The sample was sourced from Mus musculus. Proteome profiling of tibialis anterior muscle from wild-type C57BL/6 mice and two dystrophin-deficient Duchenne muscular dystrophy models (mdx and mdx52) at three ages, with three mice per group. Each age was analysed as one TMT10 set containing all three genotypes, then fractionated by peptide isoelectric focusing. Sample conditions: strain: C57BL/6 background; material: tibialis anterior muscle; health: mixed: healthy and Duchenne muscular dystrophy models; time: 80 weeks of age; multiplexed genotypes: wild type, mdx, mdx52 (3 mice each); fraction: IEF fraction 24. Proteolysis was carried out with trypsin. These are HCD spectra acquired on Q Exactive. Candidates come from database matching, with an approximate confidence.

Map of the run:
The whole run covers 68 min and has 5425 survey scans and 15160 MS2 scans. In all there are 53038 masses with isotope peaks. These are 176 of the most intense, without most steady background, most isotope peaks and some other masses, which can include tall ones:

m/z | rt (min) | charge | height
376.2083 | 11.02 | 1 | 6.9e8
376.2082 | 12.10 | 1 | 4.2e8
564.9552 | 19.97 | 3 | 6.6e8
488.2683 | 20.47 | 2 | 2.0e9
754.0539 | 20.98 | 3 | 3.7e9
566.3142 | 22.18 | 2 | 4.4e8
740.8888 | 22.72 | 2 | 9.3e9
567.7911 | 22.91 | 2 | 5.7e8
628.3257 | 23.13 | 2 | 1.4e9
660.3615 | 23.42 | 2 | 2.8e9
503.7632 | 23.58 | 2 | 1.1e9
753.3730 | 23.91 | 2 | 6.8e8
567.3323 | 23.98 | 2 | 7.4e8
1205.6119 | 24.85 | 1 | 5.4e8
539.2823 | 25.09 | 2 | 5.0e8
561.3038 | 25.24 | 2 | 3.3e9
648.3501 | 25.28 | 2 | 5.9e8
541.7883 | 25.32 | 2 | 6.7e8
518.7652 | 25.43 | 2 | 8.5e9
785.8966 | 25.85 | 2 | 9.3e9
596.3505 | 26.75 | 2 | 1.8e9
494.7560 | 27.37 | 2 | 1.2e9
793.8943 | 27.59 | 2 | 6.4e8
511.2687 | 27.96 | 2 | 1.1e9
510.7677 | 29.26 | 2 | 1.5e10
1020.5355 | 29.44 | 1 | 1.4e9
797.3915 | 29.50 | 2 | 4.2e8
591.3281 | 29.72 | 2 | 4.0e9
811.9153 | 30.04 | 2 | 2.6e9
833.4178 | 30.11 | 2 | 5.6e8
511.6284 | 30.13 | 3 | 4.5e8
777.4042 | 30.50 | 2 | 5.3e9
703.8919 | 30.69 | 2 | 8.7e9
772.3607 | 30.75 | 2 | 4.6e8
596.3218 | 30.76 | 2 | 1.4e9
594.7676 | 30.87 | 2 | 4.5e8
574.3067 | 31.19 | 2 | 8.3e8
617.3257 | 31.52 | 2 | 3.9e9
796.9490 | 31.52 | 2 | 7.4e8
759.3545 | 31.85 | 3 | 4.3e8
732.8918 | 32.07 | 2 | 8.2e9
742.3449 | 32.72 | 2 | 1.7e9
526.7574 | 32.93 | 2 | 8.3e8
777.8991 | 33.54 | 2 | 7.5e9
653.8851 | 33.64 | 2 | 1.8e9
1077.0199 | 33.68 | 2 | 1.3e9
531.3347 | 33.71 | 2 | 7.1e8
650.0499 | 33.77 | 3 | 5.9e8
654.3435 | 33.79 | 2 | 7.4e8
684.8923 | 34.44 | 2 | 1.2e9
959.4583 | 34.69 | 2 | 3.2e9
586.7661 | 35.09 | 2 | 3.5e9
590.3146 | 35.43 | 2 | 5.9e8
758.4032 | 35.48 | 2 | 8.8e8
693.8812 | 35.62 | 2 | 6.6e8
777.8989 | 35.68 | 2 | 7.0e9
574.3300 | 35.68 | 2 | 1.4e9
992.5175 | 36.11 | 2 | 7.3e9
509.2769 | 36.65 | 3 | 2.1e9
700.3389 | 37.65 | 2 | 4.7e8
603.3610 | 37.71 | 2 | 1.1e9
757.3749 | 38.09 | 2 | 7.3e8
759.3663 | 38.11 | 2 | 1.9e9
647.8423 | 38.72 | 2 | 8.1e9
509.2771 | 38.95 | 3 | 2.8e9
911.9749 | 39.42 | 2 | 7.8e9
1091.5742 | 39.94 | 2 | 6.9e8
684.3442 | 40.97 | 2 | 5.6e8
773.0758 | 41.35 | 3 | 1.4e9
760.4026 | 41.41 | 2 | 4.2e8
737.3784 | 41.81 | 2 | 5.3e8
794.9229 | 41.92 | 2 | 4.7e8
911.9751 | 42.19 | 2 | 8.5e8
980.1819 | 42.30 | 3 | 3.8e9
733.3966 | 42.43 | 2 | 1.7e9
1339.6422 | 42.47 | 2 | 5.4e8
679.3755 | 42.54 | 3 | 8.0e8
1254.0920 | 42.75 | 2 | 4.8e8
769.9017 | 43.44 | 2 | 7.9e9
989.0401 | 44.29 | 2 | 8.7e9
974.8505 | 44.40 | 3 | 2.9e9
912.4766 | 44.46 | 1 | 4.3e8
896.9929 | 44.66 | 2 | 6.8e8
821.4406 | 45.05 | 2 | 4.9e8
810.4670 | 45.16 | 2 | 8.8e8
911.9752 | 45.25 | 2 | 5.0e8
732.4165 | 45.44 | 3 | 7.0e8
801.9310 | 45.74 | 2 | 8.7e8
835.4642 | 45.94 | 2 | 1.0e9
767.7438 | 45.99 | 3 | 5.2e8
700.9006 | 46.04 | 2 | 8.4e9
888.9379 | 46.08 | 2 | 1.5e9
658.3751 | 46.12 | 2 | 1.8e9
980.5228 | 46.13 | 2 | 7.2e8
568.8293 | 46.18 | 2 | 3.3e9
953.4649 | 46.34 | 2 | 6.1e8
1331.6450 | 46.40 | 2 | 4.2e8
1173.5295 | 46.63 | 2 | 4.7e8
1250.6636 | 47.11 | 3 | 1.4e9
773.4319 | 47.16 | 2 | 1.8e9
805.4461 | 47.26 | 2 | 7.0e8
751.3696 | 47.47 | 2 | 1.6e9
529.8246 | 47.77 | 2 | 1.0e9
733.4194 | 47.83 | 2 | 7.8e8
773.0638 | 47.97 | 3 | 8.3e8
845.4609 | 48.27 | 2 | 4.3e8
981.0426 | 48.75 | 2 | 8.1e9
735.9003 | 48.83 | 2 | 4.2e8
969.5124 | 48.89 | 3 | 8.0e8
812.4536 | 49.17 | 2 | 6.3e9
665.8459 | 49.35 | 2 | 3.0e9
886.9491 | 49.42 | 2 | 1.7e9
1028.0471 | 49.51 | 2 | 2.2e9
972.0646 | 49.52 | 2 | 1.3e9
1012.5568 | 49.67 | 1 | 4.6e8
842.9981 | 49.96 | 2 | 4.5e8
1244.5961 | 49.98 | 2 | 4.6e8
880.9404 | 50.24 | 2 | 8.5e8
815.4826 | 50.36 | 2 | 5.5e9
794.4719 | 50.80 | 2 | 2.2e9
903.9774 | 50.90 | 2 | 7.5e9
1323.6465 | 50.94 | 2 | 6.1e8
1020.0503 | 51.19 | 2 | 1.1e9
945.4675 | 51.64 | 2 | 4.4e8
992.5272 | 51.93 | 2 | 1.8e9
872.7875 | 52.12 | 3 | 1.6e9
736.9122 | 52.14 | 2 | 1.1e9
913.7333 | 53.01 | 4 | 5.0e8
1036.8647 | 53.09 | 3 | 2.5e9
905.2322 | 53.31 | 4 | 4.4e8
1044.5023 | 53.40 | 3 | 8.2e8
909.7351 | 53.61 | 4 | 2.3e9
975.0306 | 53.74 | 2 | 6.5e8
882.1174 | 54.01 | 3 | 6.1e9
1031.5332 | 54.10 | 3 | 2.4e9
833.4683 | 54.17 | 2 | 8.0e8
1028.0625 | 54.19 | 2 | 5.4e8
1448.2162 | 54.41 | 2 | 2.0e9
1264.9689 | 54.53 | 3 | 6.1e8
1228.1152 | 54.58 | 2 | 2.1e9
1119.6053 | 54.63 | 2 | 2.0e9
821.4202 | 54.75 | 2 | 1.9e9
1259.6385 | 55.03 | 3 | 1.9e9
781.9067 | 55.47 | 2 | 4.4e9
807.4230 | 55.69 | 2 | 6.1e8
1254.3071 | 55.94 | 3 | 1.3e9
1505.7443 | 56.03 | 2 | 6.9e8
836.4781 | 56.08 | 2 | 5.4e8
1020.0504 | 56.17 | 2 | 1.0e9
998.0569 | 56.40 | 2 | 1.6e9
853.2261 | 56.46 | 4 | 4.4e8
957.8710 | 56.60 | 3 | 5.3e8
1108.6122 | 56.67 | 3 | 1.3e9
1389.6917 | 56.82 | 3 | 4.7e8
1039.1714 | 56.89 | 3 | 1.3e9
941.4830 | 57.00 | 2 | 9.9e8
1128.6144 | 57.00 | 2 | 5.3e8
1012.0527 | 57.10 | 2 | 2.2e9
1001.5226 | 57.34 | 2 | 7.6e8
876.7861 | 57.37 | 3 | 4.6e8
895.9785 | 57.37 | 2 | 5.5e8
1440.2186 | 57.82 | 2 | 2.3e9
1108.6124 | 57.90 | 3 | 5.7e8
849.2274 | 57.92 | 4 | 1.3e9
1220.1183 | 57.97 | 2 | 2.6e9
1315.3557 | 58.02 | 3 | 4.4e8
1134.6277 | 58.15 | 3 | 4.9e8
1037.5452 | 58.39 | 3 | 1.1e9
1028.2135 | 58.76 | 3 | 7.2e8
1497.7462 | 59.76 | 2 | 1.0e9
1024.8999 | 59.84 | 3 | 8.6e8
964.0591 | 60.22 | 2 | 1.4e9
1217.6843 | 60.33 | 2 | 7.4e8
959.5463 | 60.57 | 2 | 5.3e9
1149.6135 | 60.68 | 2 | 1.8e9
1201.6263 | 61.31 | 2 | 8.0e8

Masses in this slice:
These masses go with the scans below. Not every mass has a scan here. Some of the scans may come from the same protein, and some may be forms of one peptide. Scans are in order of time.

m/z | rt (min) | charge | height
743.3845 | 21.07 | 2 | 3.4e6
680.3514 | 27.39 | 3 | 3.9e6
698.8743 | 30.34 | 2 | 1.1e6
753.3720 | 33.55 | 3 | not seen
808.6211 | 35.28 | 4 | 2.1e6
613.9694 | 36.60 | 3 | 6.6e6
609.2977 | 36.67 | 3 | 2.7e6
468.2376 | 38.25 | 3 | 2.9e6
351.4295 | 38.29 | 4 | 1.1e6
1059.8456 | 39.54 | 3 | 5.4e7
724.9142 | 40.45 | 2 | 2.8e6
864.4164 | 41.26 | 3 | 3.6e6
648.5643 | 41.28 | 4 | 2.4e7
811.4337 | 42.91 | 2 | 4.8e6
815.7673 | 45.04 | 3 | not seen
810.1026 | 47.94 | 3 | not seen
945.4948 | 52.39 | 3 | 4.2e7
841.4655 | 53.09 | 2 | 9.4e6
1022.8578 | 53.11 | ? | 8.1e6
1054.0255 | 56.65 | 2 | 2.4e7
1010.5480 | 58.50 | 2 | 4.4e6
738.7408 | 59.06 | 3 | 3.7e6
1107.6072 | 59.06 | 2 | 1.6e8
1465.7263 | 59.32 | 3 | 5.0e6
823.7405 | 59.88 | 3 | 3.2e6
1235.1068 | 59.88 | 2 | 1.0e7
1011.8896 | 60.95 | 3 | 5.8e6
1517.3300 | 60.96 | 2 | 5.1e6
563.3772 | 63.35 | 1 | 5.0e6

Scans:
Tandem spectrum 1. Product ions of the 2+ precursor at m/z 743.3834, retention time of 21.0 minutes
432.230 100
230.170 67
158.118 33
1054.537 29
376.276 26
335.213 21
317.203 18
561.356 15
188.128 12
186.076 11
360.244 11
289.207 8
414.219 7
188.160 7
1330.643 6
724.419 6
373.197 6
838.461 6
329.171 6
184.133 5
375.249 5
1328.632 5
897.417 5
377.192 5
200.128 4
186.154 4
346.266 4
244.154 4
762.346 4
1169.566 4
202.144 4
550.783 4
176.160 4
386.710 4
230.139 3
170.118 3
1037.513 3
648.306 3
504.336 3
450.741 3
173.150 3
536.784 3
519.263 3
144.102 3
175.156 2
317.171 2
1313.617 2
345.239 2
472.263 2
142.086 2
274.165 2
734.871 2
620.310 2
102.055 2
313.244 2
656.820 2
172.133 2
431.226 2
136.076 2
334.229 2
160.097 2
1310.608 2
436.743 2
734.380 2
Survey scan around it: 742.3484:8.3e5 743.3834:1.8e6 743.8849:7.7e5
Peak labels: y_1 +K(tmt) 376.276 | y_2 +Q 504.336 | y_3 +G 561.356 | y_4 +Y 724.419 | y_5 +N 838.461 | y_7 +SE 1054.537 | y_8 +N(deam) 1169.566 | b_1 +(tmt)-S 317.203 | b_2 +N(deam) 432.230 | b_3 +S 519.263 | b_4 +E 648.306 | b_5 +N 762.346 | y_7-NH3 1037.513 | b_2-H2O 414.219 | a_1 289.207 | a_4 620.310 | precursor-H2O++ 734.380 | precursor-NH3++ 734.871 | immonium E 102.055 | immonium Y 136.076 | whole tag 230.170
Call: (tmt)-SN(deam)SENYGQK(tmt) (very high, 99%)
Source protein: Cardiomyopathy-associated protein 5 (Cmya5, E9QLJ0)

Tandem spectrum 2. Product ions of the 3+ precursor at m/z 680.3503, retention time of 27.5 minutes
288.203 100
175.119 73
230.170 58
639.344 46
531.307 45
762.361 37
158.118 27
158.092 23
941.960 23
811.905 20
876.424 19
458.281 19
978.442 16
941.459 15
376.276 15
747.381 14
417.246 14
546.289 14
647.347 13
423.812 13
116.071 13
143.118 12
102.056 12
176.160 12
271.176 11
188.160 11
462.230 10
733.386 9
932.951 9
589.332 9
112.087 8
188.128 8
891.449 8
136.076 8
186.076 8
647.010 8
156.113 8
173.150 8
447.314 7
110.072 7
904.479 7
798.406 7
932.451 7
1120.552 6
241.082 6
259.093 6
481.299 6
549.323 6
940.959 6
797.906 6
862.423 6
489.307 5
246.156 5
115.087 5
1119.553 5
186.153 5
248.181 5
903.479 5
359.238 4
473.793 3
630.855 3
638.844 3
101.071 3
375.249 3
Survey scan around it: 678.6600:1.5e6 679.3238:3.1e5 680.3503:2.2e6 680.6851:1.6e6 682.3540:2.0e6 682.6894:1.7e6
Peak labels: y_1 +R 175.119 | y_2 +I 288.203 | y_3 +E 417.246 | y_4 +E 546.289 | y_6 +SE 762.361 | y_8 +TD 978.442 | b_1 +(tmt)-K(succ) 458.281 | b_3++ +MK(tmt) 473.793 | b_4++ +D 531.307 | b_6++ +TD 639.344 | b_8++ +SE 747.381 | b_9++ +E 811.905 | b_10++ +E 876.424 | y_1-NH3 158.092 | y_2-NH3 271.176 | internal EE-H2O 241.082 | internal EE 259.093 | internal MK(tmt) 489.307 | immonium E 102.056 | immonium R-NH3 112.087 | whole tag 230.170
Call: (tmt)-K(succ)MK(tmt)DTDSEEEIR (high, 85%)
Source protein: Calmodulin-1 (Calm1, P0DP26) (or a close relative)

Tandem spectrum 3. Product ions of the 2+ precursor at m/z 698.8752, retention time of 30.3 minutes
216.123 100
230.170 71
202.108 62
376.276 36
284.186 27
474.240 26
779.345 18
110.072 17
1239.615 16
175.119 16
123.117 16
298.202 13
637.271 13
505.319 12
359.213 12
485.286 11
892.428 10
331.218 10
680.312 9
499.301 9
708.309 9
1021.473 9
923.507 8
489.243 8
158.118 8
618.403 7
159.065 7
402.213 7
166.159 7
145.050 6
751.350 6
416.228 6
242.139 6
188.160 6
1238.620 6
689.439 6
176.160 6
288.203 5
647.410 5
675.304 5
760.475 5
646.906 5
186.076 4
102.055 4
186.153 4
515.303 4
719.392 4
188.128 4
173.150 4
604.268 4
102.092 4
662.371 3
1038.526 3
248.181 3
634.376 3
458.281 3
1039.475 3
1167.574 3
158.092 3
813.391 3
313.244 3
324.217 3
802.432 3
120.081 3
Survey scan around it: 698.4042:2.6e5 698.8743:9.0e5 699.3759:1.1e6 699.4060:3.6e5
Peak labels: y_1 +K(tmt) 376.276 | y_2 +E 505.319 | y_3 +L 618.403 | y_4 +A 689.439 | y_5 +A 760.475 | y_6 +M(diox) 923.507 | y_7 +D 1038.526 | b_1 +(tmt)-E 359.213 | b_2 +D 474.240 | b_3 +M(diox) 637.271 | b_4 +A 708.309 | b_5 +A 779.345 | b_6 +L 892.428 | b_7 +E 1021.473 | a_1 331.218 | a_4 680.312 | a_5 751.350 | immonium E 102.055 | whole tag 230.170
Call: (tmt)-EDM(diox)AALEK(tmt) (high, 90%)
Source protein: Tubulin alpha-4A chain (Tuba4a, P68368) (or a close relative)

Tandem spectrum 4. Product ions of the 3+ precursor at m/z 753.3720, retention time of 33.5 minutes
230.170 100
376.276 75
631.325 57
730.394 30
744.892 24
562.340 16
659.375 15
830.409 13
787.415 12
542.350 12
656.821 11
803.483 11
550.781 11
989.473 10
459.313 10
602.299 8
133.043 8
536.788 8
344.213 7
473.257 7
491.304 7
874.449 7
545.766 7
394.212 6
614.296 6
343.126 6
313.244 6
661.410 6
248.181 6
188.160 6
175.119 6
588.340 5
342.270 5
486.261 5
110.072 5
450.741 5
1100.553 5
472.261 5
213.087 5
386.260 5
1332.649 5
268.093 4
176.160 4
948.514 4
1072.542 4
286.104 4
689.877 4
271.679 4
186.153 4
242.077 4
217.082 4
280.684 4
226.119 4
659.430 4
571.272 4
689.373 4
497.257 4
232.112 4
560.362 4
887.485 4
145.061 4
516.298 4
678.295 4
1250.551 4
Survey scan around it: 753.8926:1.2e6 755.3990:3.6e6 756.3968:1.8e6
Peak labels: y_1 +K(tmt) 376.276 | b_3 +(tmt)-QSA 516.298 | b_4 +D 631.325 | b_5 +V 730.394 | b_9 1072.542 | b_4-NH3 614.296 | immonium C(cam) 133.043 | whole tag 230.170
Call: (tmt)-QSADVP(ox)AGTMEEC(cam)MQK(tmt) at M+2 (very low, 35%) / (tmt)-QSADVPAGTM(ox)EEC(cam)MQK(tmt) at M+2 (very low, 10%)
These differ only in where the modification sits.
Source protein: DnaJ homolog subfamily C member 24 (Dnajc24, Q91ZF0), if the peptide is right

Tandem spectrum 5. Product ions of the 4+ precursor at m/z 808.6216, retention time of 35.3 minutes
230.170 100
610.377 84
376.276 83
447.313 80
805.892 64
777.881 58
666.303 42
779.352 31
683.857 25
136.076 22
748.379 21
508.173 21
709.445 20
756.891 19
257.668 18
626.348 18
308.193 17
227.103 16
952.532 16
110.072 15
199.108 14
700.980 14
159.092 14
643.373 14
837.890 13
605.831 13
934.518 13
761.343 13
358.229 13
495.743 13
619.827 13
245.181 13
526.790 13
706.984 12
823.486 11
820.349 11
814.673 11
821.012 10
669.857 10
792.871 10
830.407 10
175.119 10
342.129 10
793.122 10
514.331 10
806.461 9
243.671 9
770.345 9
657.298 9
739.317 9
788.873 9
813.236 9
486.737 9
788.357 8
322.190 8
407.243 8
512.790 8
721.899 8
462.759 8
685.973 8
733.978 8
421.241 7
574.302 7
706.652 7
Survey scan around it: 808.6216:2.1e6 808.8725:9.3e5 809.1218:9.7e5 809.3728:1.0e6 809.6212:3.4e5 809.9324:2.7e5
Peak labels: y_1 +K(tmt) 376.276 | y_2 +A 447.313 | y_3 +Y 610.377 | y_4 +V 709.445 | y_5 +N 823.486 | y_6++ +E(ca) 495.743 | y_9++ +PED 666.303 | y_11++ +PE 779.352 | b_1 +(tmt)-Q 358.229 | b_2 +R 514.331 | b_2++ 257.668 | b_3 +E 643.373 | b_3++ 322.190 | b_5++ +PT 421.241 | b_11++ 837.890 | y_5-NH3 806.461 | y_6-H2O++ 486.737 | y_9-H2O++ 657.298 | y_11-H2O++ 770.345 | b_3-NH3 626.348 | internal PT 199.108 | internal EP 227.103 | internal EDP 342.129 | immonium Y 136.076 | immonium W 159.092 | whole tag 230.170
Call: (tmt)-QREPTM(ox)QWQEDPEPEDENVYAK(tmt) with a calcium ion in place of two protons (+37.947 Da); the site is not settled (moderate, 80%) / (tmt)-QREPTMQW(ox)QEDPEPEDENVYAK(tmt) and a calcium ion in place of two protons (+37.947 Da), position not fixed by the fragments (very low, 10%)
These differ only in where the modification sits.
Source protein: NADH dehydrogenase [ubiquinone] 1 beta subcomplex subunit 11, mitochondrial (Ndufb11, O09111)

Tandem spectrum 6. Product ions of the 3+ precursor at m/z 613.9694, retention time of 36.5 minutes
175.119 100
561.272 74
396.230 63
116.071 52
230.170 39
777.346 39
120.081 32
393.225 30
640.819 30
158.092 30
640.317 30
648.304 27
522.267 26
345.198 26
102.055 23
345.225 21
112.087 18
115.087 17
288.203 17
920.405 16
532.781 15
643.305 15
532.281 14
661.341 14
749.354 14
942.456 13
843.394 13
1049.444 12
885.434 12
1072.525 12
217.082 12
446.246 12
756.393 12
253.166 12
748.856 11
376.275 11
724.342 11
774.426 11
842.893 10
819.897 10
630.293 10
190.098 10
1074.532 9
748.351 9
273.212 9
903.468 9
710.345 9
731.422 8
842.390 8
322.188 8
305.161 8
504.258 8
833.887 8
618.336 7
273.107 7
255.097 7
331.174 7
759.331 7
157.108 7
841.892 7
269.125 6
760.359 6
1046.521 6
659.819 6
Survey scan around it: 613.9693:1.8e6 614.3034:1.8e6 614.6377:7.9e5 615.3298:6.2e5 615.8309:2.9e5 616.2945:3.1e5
Peak labels: y_1 +R 175.119 | y_2 +F 322.188 | y_3 +A 393.225 | y_4 +E 522.267 | y_6++ +IR 396.230 | y_8++ +E(me)E 532.281 | y_10++ +SE 640.317 | y_12++ +TD 748.351 | b_1 +(tmt)-D 345.198 | b_2 +T 446.246 | b_3 +D 561.272 | b_4 +S 648.304 | b_5 +E 777.346 | b_6 +E(me) 920.405 | b_7 +E 1049.444 | b_9++ +IR 659.819 | b_10++ +E 724.342 | y_1-H2O 157.108 | y_1-NH3 158.092 | y_2-NH3 305.161 | y_4-H2O 504.258 | y_5-NH3 661.341 | y_5-NH3++ 331.174 | y_6-NH3 774.426 | y_7-NH3 903.468 | y_8-NH3 1046.521 | b_4-H2O 630.293 | b_5-H2O 759.331 | a_5 749.354 | internal TD 217.082 | internal EE(me)-H2O 255.097 | internal EE(me) 273.107 | immonium E 102.055 | immonium R-NH3 112.087 | immonium F 120.081 | whole tag 230.170 | y_8++ isotope 532.781 | y_10++ isotope 640.819 | y_12++ isotope 748.856
Call: (tmt)-DTDSEE(me)EIREAFR (high, 90%)
Source protein: Calmodulin-1 (Calm1, P0DP26) (or a close relative)

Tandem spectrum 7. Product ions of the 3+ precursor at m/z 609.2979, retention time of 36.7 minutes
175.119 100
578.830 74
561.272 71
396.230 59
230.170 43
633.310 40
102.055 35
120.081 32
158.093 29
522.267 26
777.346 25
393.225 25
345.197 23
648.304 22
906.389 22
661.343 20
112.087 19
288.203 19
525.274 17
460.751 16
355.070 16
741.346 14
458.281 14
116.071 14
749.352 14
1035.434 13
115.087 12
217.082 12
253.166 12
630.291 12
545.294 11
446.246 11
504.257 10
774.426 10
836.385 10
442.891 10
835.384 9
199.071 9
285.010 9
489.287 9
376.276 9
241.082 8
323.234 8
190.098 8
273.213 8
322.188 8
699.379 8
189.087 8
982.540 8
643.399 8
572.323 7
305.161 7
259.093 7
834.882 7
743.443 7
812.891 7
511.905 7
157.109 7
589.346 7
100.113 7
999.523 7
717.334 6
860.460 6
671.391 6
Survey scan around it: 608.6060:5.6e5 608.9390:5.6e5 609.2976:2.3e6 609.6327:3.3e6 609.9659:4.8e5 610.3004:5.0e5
Relative to scan 6, this peptide measures about 14.01 Da lighter. The peaks in common include scan 6's b_3, b_4, b_5, y_1, y_2, y_3, y_4 and y_6++. Moved by the same mass, divided by the ion's charge: that scan's b_6 to 906.389, b_7 to 1035.434, b_10++ to 717.334, y_8++ to 525.274, y_10++ to 633.310.
Peak labels: y_1 +R 175.119 | y_2 +F 322.188 | y_3 +A 393.225 | y_4 +E 522.267 | y_6++ +IR 396.230 | y_7++ +E 460.751 | y_8++ +E 525.274 | y_10++ +SE 633.310 | y_12++ +TD 741.346 | b_1 +(tmt)-D 345.197 | b_2 +T 446.246 | b_3 +D 561.272 | b_4 +S 648.304 | b_5 +E 777.346 | b_6 +E 906.389 | b_7 +E 1035.434 | b_10++ +IRE 717.334 | y_1-H2O 157.109 | y_1-NH3 158.093 | y_2-NH3 305.161 | y_4-H2O 504.257 | y_5-NH3 661.343 | y_6-NH3 774.426 | b_4-H2O 630.291 | a_5 749.352 | internal TD-CO 189.087 | internal TD-H2O 199.071 | internal TD 217.082 | internal EE-H2O 241.082 | internal EE 259.093 | immonium E 102.055 | immonium R-NH3 112.087 | immonium F 120.081 | whole tag 230.170
Call: (tmt)-DTDSEEEIREAFR (very high, 99%)
Source protein: Calmodulin-1 (Calm1, P0DP26) (or a close relative)

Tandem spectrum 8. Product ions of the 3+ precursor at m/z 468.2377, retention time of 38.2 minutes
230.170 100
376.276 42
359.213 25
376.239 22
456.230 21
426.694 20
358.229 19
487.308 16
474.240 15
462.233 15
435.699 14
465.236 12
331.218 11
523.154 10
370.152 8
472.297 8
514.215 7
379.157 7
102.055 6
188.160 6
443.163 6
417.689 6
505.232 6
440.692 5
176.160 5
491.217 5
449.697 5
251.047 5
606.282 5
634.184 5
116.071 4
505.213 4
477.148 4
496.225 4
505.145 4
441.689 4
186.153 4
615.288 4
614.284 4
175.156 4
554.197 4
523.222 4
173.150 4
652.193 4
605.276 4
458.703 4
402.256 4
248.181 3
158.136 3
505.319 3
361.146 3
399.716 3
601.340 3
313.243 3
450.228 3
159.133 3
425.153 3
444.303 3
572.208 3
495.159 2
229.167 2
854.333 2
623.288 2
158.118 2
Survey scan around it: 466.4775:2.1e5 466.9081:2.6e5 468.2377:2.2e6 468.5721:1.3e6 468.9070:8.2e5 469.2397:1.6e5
Against scan 3, the neutral mass is about 5.96 Da heavier. The peaks in common include that scan's b_1, b_2 and y_1.
Peak labels: y_1 +K(tmt) 376.276 | y_5++ 399.716 | y_6++ +M 465.236 | b_1 +(tmt)-E 359.213 | b_2 +D 474.240 | b_3 +M 605.276 | b_2-H2O 456.230 | a_1 331.218 | precursor-H2O+++ 462.233 | immonium E 102.055 | whole tag 230.170
Call: (tmt)-EDMAALEK(tmt) and a calcium ion in place of two protons (+37.947 Da), position not fixed by the fragments (high, 90%)
Source protein: Tubulin alpha-4A chain (Tuba4a, P68368) (or a close relative)

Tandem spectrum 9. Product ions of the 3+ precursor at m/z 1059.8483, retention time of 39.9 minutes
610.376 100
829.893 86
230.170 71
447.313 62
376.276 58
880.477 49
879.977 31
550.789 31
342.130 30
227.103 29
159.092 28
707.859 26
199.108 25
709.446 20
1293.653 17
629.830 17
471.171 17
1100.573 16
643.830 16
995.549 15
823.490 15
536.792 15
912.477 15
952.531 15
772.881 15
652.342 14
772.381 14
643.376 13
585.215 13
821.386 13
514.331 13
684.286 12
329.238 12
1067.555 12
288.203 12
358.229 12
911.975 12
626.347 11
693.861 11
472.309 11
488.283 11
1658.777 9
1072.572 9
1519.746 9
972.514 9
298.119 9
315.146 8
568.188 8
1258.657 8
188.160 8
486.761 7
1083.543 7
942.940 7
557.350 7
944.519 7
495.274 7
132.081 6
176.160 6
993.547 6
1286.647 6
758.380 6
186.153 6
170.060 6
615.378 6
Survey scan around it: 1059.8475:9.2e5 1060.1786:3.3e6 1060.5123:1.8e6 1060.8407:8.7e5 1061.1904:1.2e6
Peak labels: y_1 +K(tmt) 376.276 | y_2 +A 447.313 | y_3 +Y 610.376 | y_4 +V 709.446 | y_5 +N 823.490 | y_6 +E 952.531 | y_7 +D 1067.555 | y_9 +PE 1293.653 | y_11 +PE 1519.746 | b_1 +(tmt)-Q 358.229 | b_2 +R 514.331 | b_3 +E 643.376 | b_6 +PTM 972.514 | b_6++ 486.761 | b_7 +Q 1100.573 | b_7++ 550.789 | b_8 +W 1286.647 | b_8++ 643.830 | b_9++ +Q 707.859 | b_10++ +E 772.381 | b_11 +D 1658.777 | b_11++ 829.893 | b_13++ +PE 942.940 | b_3-NH3 626.347 | b_7-NH3 1083.543 | b_11-NH3++ 821.386 | a_3 615.378 | a_6 944.519 | a_7 1072.572 | a_8 1258.657 | internal PT 199.108 | internal EP 227.103 | internal QW 315.146 | internal EDP 342.130 | internal EDPE 471.171 | internal PEDEN 585.215 | internal PEDENV 684.286 | immonium W 159.092 | whole tag 230.170 | b_10++ isotope 772.881
Call: (tmt)-QREPTMQWQEDPEPEDENVYAK(tmt) (very high, 99%)
Source protein: NADH dehydrogenase [ubiquinone] 1 beta subcomplex subunit 11, mitochondrial (Ndufb11, O09111)

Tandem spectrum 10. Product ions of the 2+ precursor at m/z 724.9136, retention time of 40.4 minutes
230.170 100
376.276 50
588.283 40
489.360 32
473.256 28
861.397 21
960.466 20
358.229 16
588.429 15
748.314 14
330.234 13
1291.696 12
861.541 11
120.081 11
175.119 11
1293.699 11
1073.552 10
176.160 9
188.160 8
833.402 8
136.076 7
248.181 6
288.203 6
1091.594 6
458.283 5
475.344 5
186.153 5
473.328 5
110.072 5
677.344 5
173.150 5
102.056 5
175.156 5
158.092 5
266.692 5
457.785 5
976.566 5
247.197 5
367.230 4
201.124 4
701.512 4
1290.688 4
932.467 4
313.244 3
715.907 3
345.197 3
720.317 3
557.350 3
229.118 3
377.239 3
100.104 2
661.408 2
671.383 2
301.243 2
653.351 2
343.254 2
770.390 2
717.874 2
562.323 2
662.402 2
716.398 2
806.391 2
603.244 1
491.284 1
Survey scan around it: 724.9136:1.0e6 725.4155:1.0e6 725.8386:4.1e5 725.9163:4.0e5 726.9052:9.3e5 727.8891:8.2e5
Peak labels: y_1 +K(tmt) 376.276 | y_2 +L 489.360 | y_3 +V 588.429 | y_4 +L 701.512 | y_5 +C(cam) 861.541 | y_6 +D 976.566 | y_7 +D 1091.594 | b_1 +(tmt)-Q 358.229 | b_2 +D 473.256 | b_3 +D 588.283 | b_4 +C(cam) 748.314 | b_5 +L 861.397 | b_6 +V 960.466 | b_7 +L 1073.552 | a_1 330.234 | a_4 720.317 | a_5 833.402 | a_6 932.467 | precursor-H2O++ 715.907 | precursor-NH3++ 716.398 | whole tag 230.170
Call: (tmt)-QDDC(cam)LVLK(tmt) (very high, 99%)
Source protein: Formin-like protein 1 (Fmnl1, Q9JL26)

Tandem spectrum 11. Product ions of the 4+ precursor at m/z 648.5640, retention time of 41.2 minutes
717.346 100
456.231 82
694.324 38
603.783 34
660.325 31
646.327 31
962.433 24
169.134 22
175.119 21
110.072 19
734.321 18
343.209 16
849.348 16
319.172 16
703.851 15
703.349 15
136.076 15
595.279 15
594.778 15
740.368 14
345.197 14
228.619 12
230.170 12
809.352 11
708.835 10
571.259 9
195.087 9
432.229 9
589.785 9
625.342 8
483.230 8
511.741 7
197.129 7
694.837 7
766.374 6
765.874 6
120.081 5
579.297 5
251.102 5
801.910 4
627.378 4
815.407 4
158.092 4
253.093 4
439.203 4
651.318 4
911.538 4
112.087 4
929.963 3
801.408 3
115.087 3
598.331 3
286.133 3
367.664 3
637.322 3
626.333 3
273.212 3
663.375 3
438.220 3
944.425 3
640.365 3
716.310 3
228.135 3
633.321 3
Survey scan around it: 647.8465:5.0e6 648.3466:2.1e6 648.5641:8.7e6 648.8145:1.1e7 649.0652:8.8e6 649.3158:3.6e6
Peak labels: y_1 +R 175.119 | y_3 +GS 319.172 | y_4 +H 456.231 | y_4++ 228.619 | y_5 +D 571.259 | y_5++ 286.133 | y_6 +Y 734.321 | y_6++ 367.664 | y_7 +D 849.348 | y_8 +L 962.433 | b_1 +(tmt)-D 345.197 | b_2 +S 432.229 | b_3 +F 579.297 | b_4 +D 694.324 | b_5 +D 809.352 | b_6++ +R 483.230 | b_7++ +G 511.741 | b_9++ +PS 603.783 | b_10++ +L 660.325 | b_11++ +N 717.346 | b_12++ +P 765.874 | b_13++ +V 815.407 | y_1-NH3 158.092 | y_4-H2O 438.220 | y_4-NH3 439.203 | y_6-H2O 716.310 | y_8-H2O 944.425 | b_9-H2O++ 594.778 | b_10-H2O++ 651.318 | b_11-NH3++ 708.835 | internal PV-CO 169.134 | internal HG 195.087 | internal PV 197.129 | internal LN 228.135 | internal DH 253.093 | immonium H 110.072 | immonium R-NH3 112.087 | immonium F 120.081 | immonium Y 136.076 | whole tag 230.170 | b_9-H2O++ isotope 595.279 | b_12++ isotope 766.374
Call: (tmt)-DSFDDRGPSLNPVLDYDHGSR (very high, 99%)
Source protein: Matrin-3 (Matr3, Q8K310)

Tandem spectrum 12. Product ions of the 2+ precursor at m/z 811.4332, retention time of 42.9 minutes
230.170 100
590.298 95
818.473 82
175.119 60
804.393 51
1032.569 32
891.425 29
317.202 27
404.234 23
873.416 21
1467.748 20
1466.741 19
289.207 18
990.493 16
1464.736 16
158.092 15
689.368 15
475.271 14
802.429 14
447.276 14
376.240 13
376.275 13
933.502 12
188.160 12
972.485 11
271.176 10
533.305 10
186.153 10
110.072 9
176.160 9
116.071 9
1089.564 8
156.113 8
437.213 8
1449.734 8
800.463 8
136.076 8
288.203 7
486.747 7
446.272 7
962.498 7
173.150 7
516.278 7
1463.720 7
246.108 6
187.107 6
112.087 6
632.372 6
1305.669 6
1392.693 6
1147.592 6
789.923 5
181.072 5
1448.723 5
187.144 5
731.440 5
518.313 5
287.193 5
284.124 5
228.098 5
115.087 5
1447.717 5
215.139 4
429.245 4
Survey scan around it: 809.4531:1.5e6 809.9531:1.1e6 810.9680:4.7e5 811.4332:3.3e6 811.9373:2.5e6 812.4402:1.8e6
Peak labels: y_1 +R 175.119 | y_2 +L 288.203 | y_4 +GT 446.272 | y_5 +S 533.305 | y_6 +V 632.372 | y_7 +V 731.440 | y_8 +S 818.473 | y_9 +D 933.502 | y_10 +V 1032.569 | y_11 +D 1147.592 | y_13 +SA 1305.669 | b_1 +(tmt)-S 317.202 | b_2 +S 404.234 | b_3 +A 475.271 | b_4 +D 590.298 | b_5 +V 689.368 | b_6 +D 804.393 | b_7 +S 891.425 | b_8 +V 990.493 | b_9 +V 1089.564 | y_1-NH3 158.092 | y_2-NH3 271.176 | y_4-NH3 429.245 | y_5-NH3 516.278 | y_8-H2O 800.463 | b_7-H2O 873.416 | b_8-H2O 972.485 | a_1 289.207 | a_2 376.240 | a_3 447.276 | a_8 962.498 | precursor-H2O++ 802.429 | internal SV 187.107 | internal TL-CO 187.144 | internal TL 215.139 | internal SGT-H2O 228.098 | internal SGT 246.108 | immonium R-NH3 112.087 | whole tag 230.170
Call: (tmt)-SSADVDSVVSGTLR (very high, 99%)
Source protein: Delta-1-pyrroline-5-carboxylate dehydrogenase, mitochondrial (Aldh4a1, Q8CHT0)

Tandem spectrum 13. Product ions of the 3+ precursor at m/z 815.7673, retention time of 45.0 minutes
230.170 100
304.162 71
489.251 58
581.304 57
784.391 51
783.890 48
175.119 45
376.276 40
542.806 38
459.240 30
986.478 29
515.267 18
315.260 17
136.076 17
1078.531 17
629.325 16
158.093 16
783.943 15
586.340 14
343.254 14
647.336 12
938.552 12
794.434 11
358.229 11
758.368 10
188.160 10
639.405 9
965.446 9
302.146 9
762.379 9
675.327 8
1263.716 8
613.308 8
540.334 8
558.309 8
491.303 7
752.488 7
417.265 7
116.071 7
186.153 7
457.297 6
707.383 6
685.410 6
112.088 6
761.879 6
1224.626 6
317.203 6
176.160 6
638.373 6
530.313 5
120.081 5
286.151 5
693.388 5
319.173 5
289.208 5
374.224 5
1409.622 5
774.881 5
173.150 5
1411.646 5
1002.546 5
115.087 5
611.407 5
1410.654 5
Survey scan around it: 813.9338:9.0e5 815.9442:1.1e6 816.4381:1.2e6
Peak labels: none made
Call: not identified

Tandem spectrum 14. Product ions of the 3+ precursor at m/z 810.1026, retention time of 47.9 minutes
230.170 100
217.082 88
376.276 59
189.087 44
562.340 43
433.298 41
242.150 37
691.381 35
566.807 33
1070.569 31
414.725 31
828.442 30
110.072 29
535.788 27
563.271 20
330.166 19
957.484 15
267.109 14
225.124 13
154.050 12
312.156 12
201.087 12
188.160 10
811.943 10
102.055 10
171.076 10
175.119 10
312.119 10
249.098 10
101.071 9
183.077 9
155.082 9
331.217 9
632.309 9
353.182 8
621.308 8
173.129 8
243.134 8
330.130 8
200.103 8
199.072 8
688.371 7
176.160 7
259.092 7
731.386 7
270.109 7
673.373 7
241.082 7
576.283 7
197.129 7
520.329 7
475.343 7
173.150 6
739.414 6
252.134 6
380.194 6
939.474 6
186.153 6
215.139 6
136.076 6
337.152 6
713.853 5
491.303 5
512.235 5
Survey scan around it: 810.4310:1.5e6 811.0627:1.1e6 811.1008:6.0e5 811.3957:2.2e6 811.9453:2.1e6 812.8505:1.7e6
Peak labels: y_1 +K(tmt) 376.276 | y_2 +D 491.303 | y_4 +TF 739.414 | b_3 +(tmt)-MSD 563.271 | b_6++ +K(tmt)PD 566.807 | b_9++ +LSE 731.386 | immonium E 102.055 | whole tag 230.170
Call: (tmt)-MSDK(tmt)PDLSEVETFDK(tmt) (high, 90%)
Source protein: Thymosin beta 15b like (Tmsb15l, Q8C0W0)

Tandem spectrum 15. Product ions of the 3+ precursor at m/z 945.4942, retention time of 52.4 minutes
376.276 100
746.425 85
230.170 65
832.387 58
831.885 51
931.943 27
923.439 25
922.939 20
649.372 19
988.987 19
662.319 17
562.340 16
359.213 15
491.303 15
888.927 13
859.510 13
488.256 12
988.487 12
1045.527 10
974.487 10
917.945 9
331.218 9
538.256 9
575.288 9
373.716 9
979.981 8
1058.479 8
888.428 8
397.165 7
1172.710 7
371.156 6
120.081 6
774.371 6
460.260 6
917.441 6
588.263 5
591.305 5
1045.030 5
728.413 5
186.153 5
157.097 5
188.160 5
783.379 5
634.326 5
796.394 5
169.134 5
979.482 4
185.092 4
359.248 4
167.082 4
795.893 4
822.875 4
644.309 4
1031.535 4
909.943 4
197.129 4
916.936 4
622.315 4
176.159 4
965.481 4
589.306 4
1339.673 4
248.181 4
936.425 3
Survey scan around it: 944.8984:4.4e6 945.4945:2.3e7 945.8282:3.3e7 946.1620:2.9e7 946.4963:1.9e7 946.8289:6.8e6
Peak labels: y_1 +K(tmt) 376.276 | y_2 +D 491.303 | y_3 +A 562.340 | y_4 +S 649.372 | y_5 +P 746.425 | y_5++ 373.716 | y_6 +L 859.510 | y_9 +LSL 1172.710 | b_1 +(tmt)-E 359.213 | b_2 +E 488.256 | b_3 +S 575.288 | b_4 +S 662.319 | b_7++ +PC(cam)R 538.256 | b_11++ 774.371 | b_12++ +D 831.885 | b_13++ +L 888.428 | b_14++ +S 931.943 | b_15++ +L 988.487 | b_16++ +L 1045.030 | y_1-NH3 359.248 | y_5-H2O 728.413 | b_4-H2O 644.309 | b_7-NH3 1058.479 | b_12-H2O++ 822.875 | b_14-H2O++ 922.939 | b_14-NH3++ 923.439 | b_15-H2O++ 979.482 | b_15-NH3++ 979.981 | a_1 331.218 | a_2 460.260 | a_4 634.326 | internal SP-CO 157.097 | internal SP-H2O 167.082 | internal PV-CO 169.134 | internal SP 185.092 | internal PV 197.129 | internal PSAD 371.156 | internal PVFED 588.263 | immonium F 120.081 | whole tag 230.170 | b_12++ isotope 832.387 | b_13++ isotope 888.927 | b_15++ isotope 988.987 | b_16++ isotope 1045.527
Call: (tmt)-EESSPC(cam)RPVFEDLSLLPSADK(tmt) (very high, 99%)
Source protein: Cardiomyopathy-associated protein 5 (Cmya5, E9QLJ0)

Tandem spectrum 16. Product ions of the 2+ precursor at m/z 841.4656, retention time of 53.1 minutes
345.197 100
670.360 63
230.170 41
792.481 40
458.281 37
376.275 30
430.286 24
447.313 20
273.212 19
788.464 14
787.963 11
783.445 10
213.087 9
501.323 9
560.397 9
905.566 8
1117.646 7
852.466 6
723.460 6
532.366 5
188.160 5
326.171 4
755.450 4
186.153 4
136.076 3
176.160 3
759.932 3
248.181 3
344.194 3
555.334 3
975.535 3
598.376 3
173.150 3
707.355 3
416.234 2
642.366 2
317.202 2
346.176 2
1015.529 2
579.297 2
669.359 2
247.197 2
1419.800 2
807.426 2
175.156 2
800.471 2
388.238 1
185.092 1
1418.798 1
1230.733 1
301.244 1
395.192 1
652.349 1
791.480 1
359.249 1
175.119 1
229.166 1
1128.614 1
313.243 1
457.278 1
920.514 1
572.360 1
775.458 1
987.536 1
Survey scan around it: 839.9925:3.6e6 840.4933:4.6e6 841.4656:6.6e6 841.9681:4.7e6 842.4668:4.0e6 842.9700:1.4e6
Peak labels: none made
Call: not identified

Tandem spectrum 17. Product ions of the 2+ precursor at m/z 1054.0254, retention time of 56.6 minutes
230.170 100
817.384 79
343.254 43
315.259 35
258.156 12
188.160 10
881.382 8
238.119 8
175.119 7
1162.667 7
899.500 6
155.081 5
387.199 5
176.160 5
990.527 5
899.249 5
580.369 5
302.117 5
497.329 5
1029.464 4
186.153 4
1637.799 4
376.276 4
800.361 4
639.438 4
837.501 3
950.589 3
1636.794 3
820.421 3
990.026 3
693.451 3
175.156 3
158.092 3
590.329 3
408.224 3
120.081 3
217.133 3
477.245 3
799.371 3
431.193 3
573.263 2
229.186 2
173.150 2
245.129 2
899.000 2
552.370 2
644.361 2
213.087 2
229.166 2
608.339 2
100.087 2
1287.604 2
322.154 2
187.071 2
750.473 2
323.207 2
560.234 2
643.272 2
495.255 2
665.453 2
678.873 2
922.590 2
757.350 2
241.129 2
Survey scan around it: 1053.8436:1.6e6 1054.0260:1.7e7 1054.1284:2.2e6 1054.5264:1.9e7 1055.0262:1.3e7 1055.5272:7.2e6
Peak labels: y_1 +R 175.119 | y_2 +M(ox) 322.154 | y_7 881.382 | b_1 +(tmt)-L 343.254 | b_3 +PG 497.329 | b_4 +M(ox) 644.361 | y_1-NH3 158.092 | y_2-CH4SO 258.156 | y_3-CH4SO 387.199 | y_5-CH4SO 573.263 | y_7-CH4SO 817.384 | y_9-CH4SO 1029.464 | b_4-CH4SO 580.369 | b_5-CH4SO 693.451 | b_6-CH4SO 750.473 | b_7-CH4SO 837.501 | b_8-CH4SO 950.589 | b_10-CH4SO 1162.667 | a_1 315.259 | internal PGM(ox) 302.117 | internal PFGE 431.193 | internal PFGEE 560.234 | internal PDPFGE 643.272 | immonium F 120.081 | whole tag 230.170
Call: (tmt)-LPGM(ox)IGSLPDPFGEEM(ox)R (high, 90%)
Source protein: Acid ceramidase (Asah1, Q9WV54)

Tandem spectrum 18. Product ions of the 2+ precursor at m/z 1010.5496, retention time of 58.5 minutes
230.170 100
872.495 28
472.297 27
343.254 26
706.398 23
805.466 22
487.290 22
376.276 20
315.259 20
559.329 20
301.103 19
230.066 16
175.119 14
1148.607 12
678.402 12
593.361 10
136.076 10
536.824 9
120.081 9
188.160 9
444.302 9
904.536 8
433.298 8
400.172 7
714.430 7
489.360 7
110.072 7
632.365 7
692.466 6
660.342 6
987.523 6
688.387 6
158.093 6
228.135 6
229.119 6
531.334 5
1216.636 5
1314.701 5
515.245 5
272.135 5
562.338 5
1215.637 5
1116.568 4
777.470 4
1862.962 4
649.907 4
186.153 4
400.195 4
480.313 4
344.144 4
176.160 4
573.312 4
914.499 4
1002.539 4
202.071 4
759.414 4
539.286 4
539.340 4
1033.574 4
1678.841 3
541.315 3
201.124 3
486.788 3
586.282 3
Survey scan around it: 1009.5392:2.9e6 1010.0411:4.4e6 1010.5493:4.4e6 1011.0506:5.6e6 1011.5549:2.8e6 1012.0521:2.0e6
Peak labels: y_1 +R 175.119 | y_5 573.312 | y_6 +S 660.342 | y_7 +V 759.414 | y_8 +I 872.495 | y_9 +D 987.523 | y_10 +E 1116.568 | y_11 +V 1215.637 | y_12 +V 1314.701 | b_1 +(tmt)-I 343.254 | b_2 +E 472.297 | b_3 +S 559.329 | b_4 +F 706.398 | b_5 +V 805.466 | b_6 +V 904.536 | b_7 +E 1033.574 | b_8 +D 1148.607 | y_1-NH3 158.093 | y_2-NH3 272.135 | y_3-NH3 400.195 | b_3-H2O 541.315 | b_4-H2O 688.387 | a_1 315.259 | a_2 444.302 | a_3 531.334 | a_4 678.402 | a_5 777.470 | internal VE-CO 201.124 | internal VQ 228.135 | internal VE 229.119 | internal VED 344.144 | immonium F 120.081 | whole tag 230.170 | y_11 isotope 1216.636
Call: (tmt)-IESFVVEDIVSGVQNR (very high, 99%)
Source protein: Antiviral innate immune response receptor RIG-I (Rigi, Q6Q899)

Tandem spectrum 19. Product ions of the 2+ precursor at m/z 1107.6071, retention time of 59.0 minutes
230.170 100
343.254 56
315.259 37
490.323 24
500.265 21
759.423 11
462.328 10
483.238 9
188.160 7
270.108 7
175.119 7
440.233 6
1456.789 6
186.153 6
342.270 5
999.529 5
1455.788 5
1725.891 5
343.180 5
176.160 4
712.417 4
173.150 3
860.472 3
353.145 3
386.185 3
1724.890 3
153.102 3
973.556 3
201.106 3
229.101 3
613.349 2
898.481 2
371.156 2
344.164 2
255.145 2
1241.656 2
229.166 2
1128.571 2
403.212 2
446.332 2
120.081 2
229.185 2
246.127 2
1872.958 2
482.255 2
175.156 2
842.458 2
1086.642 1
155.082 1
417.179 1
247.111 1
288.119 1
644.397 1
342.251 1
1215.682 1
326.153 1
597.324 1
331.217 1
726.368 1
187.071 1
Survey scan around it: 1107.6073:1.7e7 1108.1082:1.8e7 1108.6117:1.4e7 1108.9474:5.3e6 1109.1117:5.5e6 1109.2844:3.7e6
Peak labels: y_1 +R 175.119 | y_3 +PM 403.212 | y_4 +P 500.265 | y_5 +I 613.349 | y_6 +V 712.417 | y_8 +GE 898.481 | y_9 +T 999.529 | y_10 +E 1128.571 | y_11 +L 1241.656 | y_13 +TI 1455.788 | y_16 +PGD 1724.890 | b_1 +(tmt)-I 343.254 | b_2 +F 490.323 | b_4 +PG 644.397 | b_5 +D 759.423 | b_6 +T 860.472 | b_7 +I 973.556 | b_8 +L 1086.642 | b_9 +E 1215.682 | y_3-NH3 386.185 | y_4-H2O 482.255 | y_4-NH3 483.238 | b_6-H2O 842.458 | a_1 315.259 | a_2 462.328 | internal PG 155.082 | internal GE 187.071 | internal PM-CO 201.106 | internal PM 229.101 | internal PGD 270.108 | internal ETG 288.119 | internal PPM 326.153 | internal PGDT 371.156 | internal FPGD 417.179 | internal PGDTIL 597.324 | immonium F 120.081 | whole tag 230.170 | y_13 isotope 1456.789 | y_16 isotope 1725.891
Call: (tmt)-IFPGDTILETGEVIPPMR (very high, 99%)
Source protein: NADH dehydrogenase [ubiquinone] 1 beta subcomplex subunit 6 (Ndufb6, Q3UIU2)

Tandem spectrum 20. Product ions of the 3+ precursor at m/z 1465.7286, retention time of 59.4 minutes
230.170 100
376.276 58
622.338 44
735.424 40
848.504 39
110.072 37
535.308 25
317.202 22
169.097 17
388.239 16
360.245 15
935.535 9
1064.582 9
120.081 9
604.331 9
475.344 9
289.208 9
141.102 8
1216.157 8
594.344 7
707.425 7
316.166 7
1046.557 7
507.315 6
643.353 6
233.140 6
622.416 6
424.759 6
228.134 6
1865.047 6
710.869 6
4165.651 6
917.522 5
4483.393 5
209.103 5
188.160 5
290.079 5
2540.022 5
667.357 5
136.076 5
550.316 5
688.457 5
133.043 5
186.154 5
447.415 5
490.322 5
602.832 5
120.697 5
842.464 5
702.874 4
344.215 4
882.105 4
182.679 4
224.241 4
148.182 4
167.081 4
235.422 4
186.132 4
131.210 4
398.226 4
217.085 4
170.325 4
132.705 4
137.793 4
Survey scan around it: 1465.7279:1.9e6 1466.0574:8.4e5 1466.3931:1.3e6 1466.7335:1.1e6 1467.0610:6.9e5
Peak labels: y_1 +K(tmt) 376.276 | b_1 +(tmt)-S 317.202 | b_2 +A 388.239 | b_3 +F 535.308 | b_4 +S 622.338 | b_5 +I 735.424 | b_6 +I 848.504 | b_7 +S 935.535 | b_8 +E 1064.582 | b_4-H2O 604.331 | b_7-H2O 917.522 | a_1 289.208 | a_2 360.245 | a_3 507.315 | a_4 594.344 | a_5 707.425 | internal AP-CO 141.102 | internal AP 169.097 | internal HA 209.103 | internal LN 228.134 | internal C(cam)E 290.079 | internal PAF 316.166 | immonium H 110.072 | immonium F 120.081 | immonium C(cam) 133.043 | whole tag 230.170
Call: (tmt)-SAFSIISEGC(cam)EILNIHAPAFIPSVDQEESEQM(ox)QDK(tmt) at M+1 (moderate, 80%)
Source protein: Cardiomyopathy-associated protein 5 (Cmya5, E9QLJ0), if the peptide is right

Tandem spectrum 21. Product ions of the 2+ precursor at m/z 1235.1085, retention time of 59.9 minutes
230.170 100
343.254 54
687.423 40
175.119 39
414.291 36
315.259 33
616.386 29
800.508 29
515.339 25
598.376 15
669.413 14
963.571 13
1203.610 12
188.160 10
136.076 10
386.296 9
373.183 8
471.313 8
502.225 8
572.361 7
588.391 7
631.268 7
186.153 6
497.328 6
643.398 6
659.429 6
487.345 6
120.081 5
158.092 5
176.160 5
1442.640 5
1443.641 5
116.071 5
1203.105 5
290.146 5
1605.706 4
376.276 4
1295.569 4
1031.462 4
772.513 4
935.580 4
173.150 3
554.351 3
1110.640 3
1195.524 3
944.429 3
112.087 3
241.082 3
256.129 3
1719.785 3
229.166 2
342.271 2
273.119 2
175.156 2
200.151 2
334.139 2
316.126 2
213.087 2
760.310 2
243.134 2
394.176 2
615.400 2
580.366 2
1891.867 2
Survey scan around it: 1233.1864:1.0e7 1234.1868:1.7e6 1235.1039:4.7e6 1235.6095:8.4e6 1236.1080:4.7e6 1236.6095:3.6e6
Peak labels: y_1 +R 175.119 | y_2 +D 290.146 | b_1 +(tmt)-L 343.254 | b_2 +A 414.291 | b_3 +T 515.339 | b_4 +T 616.386 | b_5 +A 687.423 | b_6 +L 800.508 | b_7 +Y 963.571 | b_8 +F 1110.640 | y_1-NH3 158.092 | y_2-NH3 273.119 | y_3-CH4SO 373.183 | y_4-CH4SO 502.225 | y_5-CH4SO 631.268 | y_6-CH4SO 760.310 | y_8-CH4SO 944.429 | y_9-CH4SO 1031.462 | y_11-CH4SO 1295.569 | y_12-CH4SO 1442.640 | y_13-CH4SO 1605.706 | b_3-H2O 497.328 | b_4-H2O 598.376 | b_5-H2O 669.413 | a_1 315.259 | a_2 386.296 | a_3 487.345 | a_4 588.391 | a_5 659.429 | a_6 772.513 | a_7 935.580 | precursor-CH4SO++ 1203.105 | internal LE 243.134 | immonium R-NH3 112.087 | immonium F 120.081 | immonium Y 136.076 | whole tag 230.170 | precursor-CH4SO++ isotope 1203.610 | y_12-CH4SO isotope 1443.641
Call: (tmt)-LATTALYFTYSALEEEM(ox)DR (very high, 99%)
Source protein: Heme oxygenase 2 (Hmox2, O70252)

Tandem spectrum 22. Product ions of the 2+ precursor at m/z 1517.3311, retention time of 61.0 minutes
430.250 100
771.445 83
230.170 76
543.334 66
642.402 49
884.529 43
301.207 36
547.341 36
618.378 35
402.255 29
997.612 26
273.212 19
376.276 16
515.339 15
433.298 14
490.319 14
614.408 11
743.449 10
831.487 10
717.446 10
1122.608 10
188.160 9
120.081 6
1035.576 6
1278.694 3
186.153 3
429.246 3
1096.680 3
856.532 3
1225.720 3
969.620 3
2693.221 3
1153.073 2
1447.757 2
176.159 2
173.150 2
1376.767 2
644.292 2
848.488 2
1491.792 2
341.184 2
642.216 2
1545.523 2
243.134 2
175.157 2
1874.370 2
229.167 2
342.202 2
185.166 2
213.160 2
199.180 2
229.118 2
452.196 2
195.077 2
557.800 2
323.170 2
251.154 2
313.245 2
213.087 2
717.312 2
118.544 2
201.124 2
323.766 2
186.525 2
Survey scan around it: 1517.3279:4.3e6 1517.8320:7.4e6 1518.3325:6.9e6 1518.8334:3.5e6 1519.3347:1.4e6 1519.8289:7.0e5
Peak labels: y_1 +K(tmt) 376.276 | y_2 +G 433.298 | y_3 +G 490.319 | y_4 +G 547.341 | y_5 +A 618.378 | y_6 +V 717.446 | y_7 +N 831.487 | y_9 +GF 1035.576 | y_10 +S 1122.608 | y_12 +GV 1278.694 | b_1 +(tmt)-A 301.207 | b_2 +E 430.250 | b_3 +L 543.334 | b_4 +V 642.402 | b_5 +E 771.445 | b_6 +I 884.529 | b_7 +I 997.612 | b_8 +V 1096.680 | b_9 +E 1225.720 | a_1 273.212 | a_2 402.255 | a_3 515.339 | a_4 614.408 | a_5 743.449 | a_6 856.532 | a_7 969.620 | internal LV-CO 185.166 | internal VE-CO 201.124 | internal LV 213.160 | internal VE 229.118 | internal EL 243.134 | internal ELV 342.202 | immonium F 120.081 | whole tag 230.170
Call: (tmt)-AELVEIIVETEAQTGVSGFNVAGGGK(tmt) (very high, 99%)
Source protein: Periaxin (Prx, O55103)

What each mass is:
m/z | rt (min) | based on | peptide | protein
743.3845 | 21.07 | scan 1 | (tmt)-SN(deam)SENYGQK(tmt) | Cmya5
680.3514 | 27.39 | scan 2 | (tmt)-K(succ)MK(tmt)DTDSEEEIR | Calm1 (or a close relative)
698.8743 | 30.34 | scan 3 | (tmt)-EDM(diox)AALEK(tmt) | Tuba4a (or a close relative)
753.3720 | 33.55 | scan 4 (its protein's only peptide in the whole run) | (tmt)-QSADVP(ox)AGTMEEC(cam)MQK(tmt) at M+2 (only a guess) | Dnajc24, if the peptide is right (rests on one peptide)
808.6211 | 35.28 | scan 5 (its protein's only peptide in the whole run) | (tmt)-QREPTM(ox)QWQEDPEPEDENVYAK(tmt) plus a calcium ion in place of two protons (+37.947 Da), site not determined (site uncertain) | Ndufb11 (rests on one peptide)
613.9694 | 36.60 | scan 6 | (tmt)-DTDSEE(me)EIREAFR | Calm1 (or a close relative)
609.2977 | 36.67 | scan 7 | (tmt)-DTDSEEEIREAFR | Calm1 (or a close relative)
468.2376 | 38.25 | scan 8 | (tmt)-EDMAALEK(tmt) with a calcium ion in place of two protons (+37.947 Da) (unlocalised) | Tuba4a (or a close relative)
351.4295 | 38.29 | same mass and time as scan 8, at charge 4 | (tmt)-EDMAALEK(tmt) plus a calcium ion in place of two protons (+37.947 Da), site not determined | Tuba4a (or a close relative)
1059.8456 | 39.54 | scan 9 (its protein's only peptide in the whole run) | (tmt)-QREPTMQWQEDPEPEDENVYAK(tmt) | Ndufb11 (rests on one peptide)
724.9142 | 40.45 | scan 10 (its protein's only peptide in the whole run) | (tmt)-QDDC(cam)LVLK(tmt) | Fmnl1 (rests on one peptide)
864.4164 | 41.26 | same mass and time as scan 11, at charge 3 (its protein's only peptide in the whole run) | (tmt)-DSFDDRGPSLNPVLDYDHGSR | Matr3 (rests on one peptide)
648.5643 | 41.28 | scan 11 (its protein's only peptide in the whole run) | (tmt)-DSFDDRGPSLNPVLDYDHGSR | Matr3 (rests on one peptide)
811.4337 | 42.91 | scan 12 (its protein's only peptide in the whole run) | (tmt)-SSADVDSVVSGTLR | Aldh4a1 (rests on one peptide)
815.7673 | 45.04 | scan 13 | unknown | -
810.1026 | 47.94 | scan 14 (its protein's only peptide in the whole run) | (tmt)-MSDK(tmt)PDLSEVETFDK(tmt) | Tmsb15l (rests on one peptide)
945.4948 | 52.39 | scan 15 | (tmt)-EESSPC(cam)RPVFEDLSLLPSADK(tmt) | Cmya5
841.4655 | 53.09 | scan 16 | unknown | -
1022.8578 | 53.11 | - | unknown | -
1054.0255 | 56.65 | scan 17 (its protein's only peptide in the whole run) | (tmt)-LPGM(ox)IGSLPDPFGEEM(ox)R | Asah1 (rests on one peptide)
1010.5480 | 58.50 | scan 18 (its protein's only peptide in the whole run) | (tmt)-IESFVVEDIVSGVQNR | Rigi (rests on one peptide)
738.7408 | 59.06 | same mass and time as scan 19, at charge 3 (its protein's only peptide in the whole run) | (tmt)-IFPGDTILETGEVIPPMR | Ndufb6 (rests on one peptide)
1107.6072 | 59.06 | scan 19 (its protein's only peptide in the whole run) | (tmt)-IFPGDTILETGEVIPPMR | Ndufb6 (rests on one peptide)
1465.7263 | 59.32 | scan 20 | (tmt)-SAFSIISEGC(cam)EILNIHAPAFIPSVDQEESEQM(ox)QDK(tmt) at M+1 (uncertain) | Cmya5, if the peptide is right
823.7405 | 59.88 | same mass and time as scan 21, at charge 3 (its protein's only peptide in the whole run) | (tmt)-LATTALYFTYSALEEEM(ox)DR | Hmox2 (rests on one peptide)
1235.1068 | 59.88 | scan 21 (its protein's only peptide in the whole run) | (tmt)-LATTALYFTYSALEEEM(ox)DR | Hmox2 (rests on one peptide)
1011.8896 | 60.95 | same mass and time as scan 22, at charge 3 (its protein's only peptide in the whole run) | (tmt)-AELVEIIVETEAQTGVSGFNVAGGGK(tmt) | Prx (rests on one peptide)
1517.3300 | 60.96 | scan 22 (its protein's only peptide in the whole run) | (tmt)-AELVEIIVETEAQTGVSGFNVAGGGK(tmt) | Prx (rests on one peptide)
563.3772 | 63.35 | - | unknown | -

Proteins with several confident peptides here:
- Scans 1 and 15: 2 peptides of Cardiomyopathy-associated protein 5 (Cmya5, E9QLJ0). These scans cover residues 1176-1196 and 2014-2022 of its 3676 residues. Scan 20 may belong here too.
- Scans 2, 6 and 7: 2 peptides of Calmodulin-1 (Calm1, P0DP26). These scans cover residues 76-91 of its 149 residues. Each could also come from a close relative.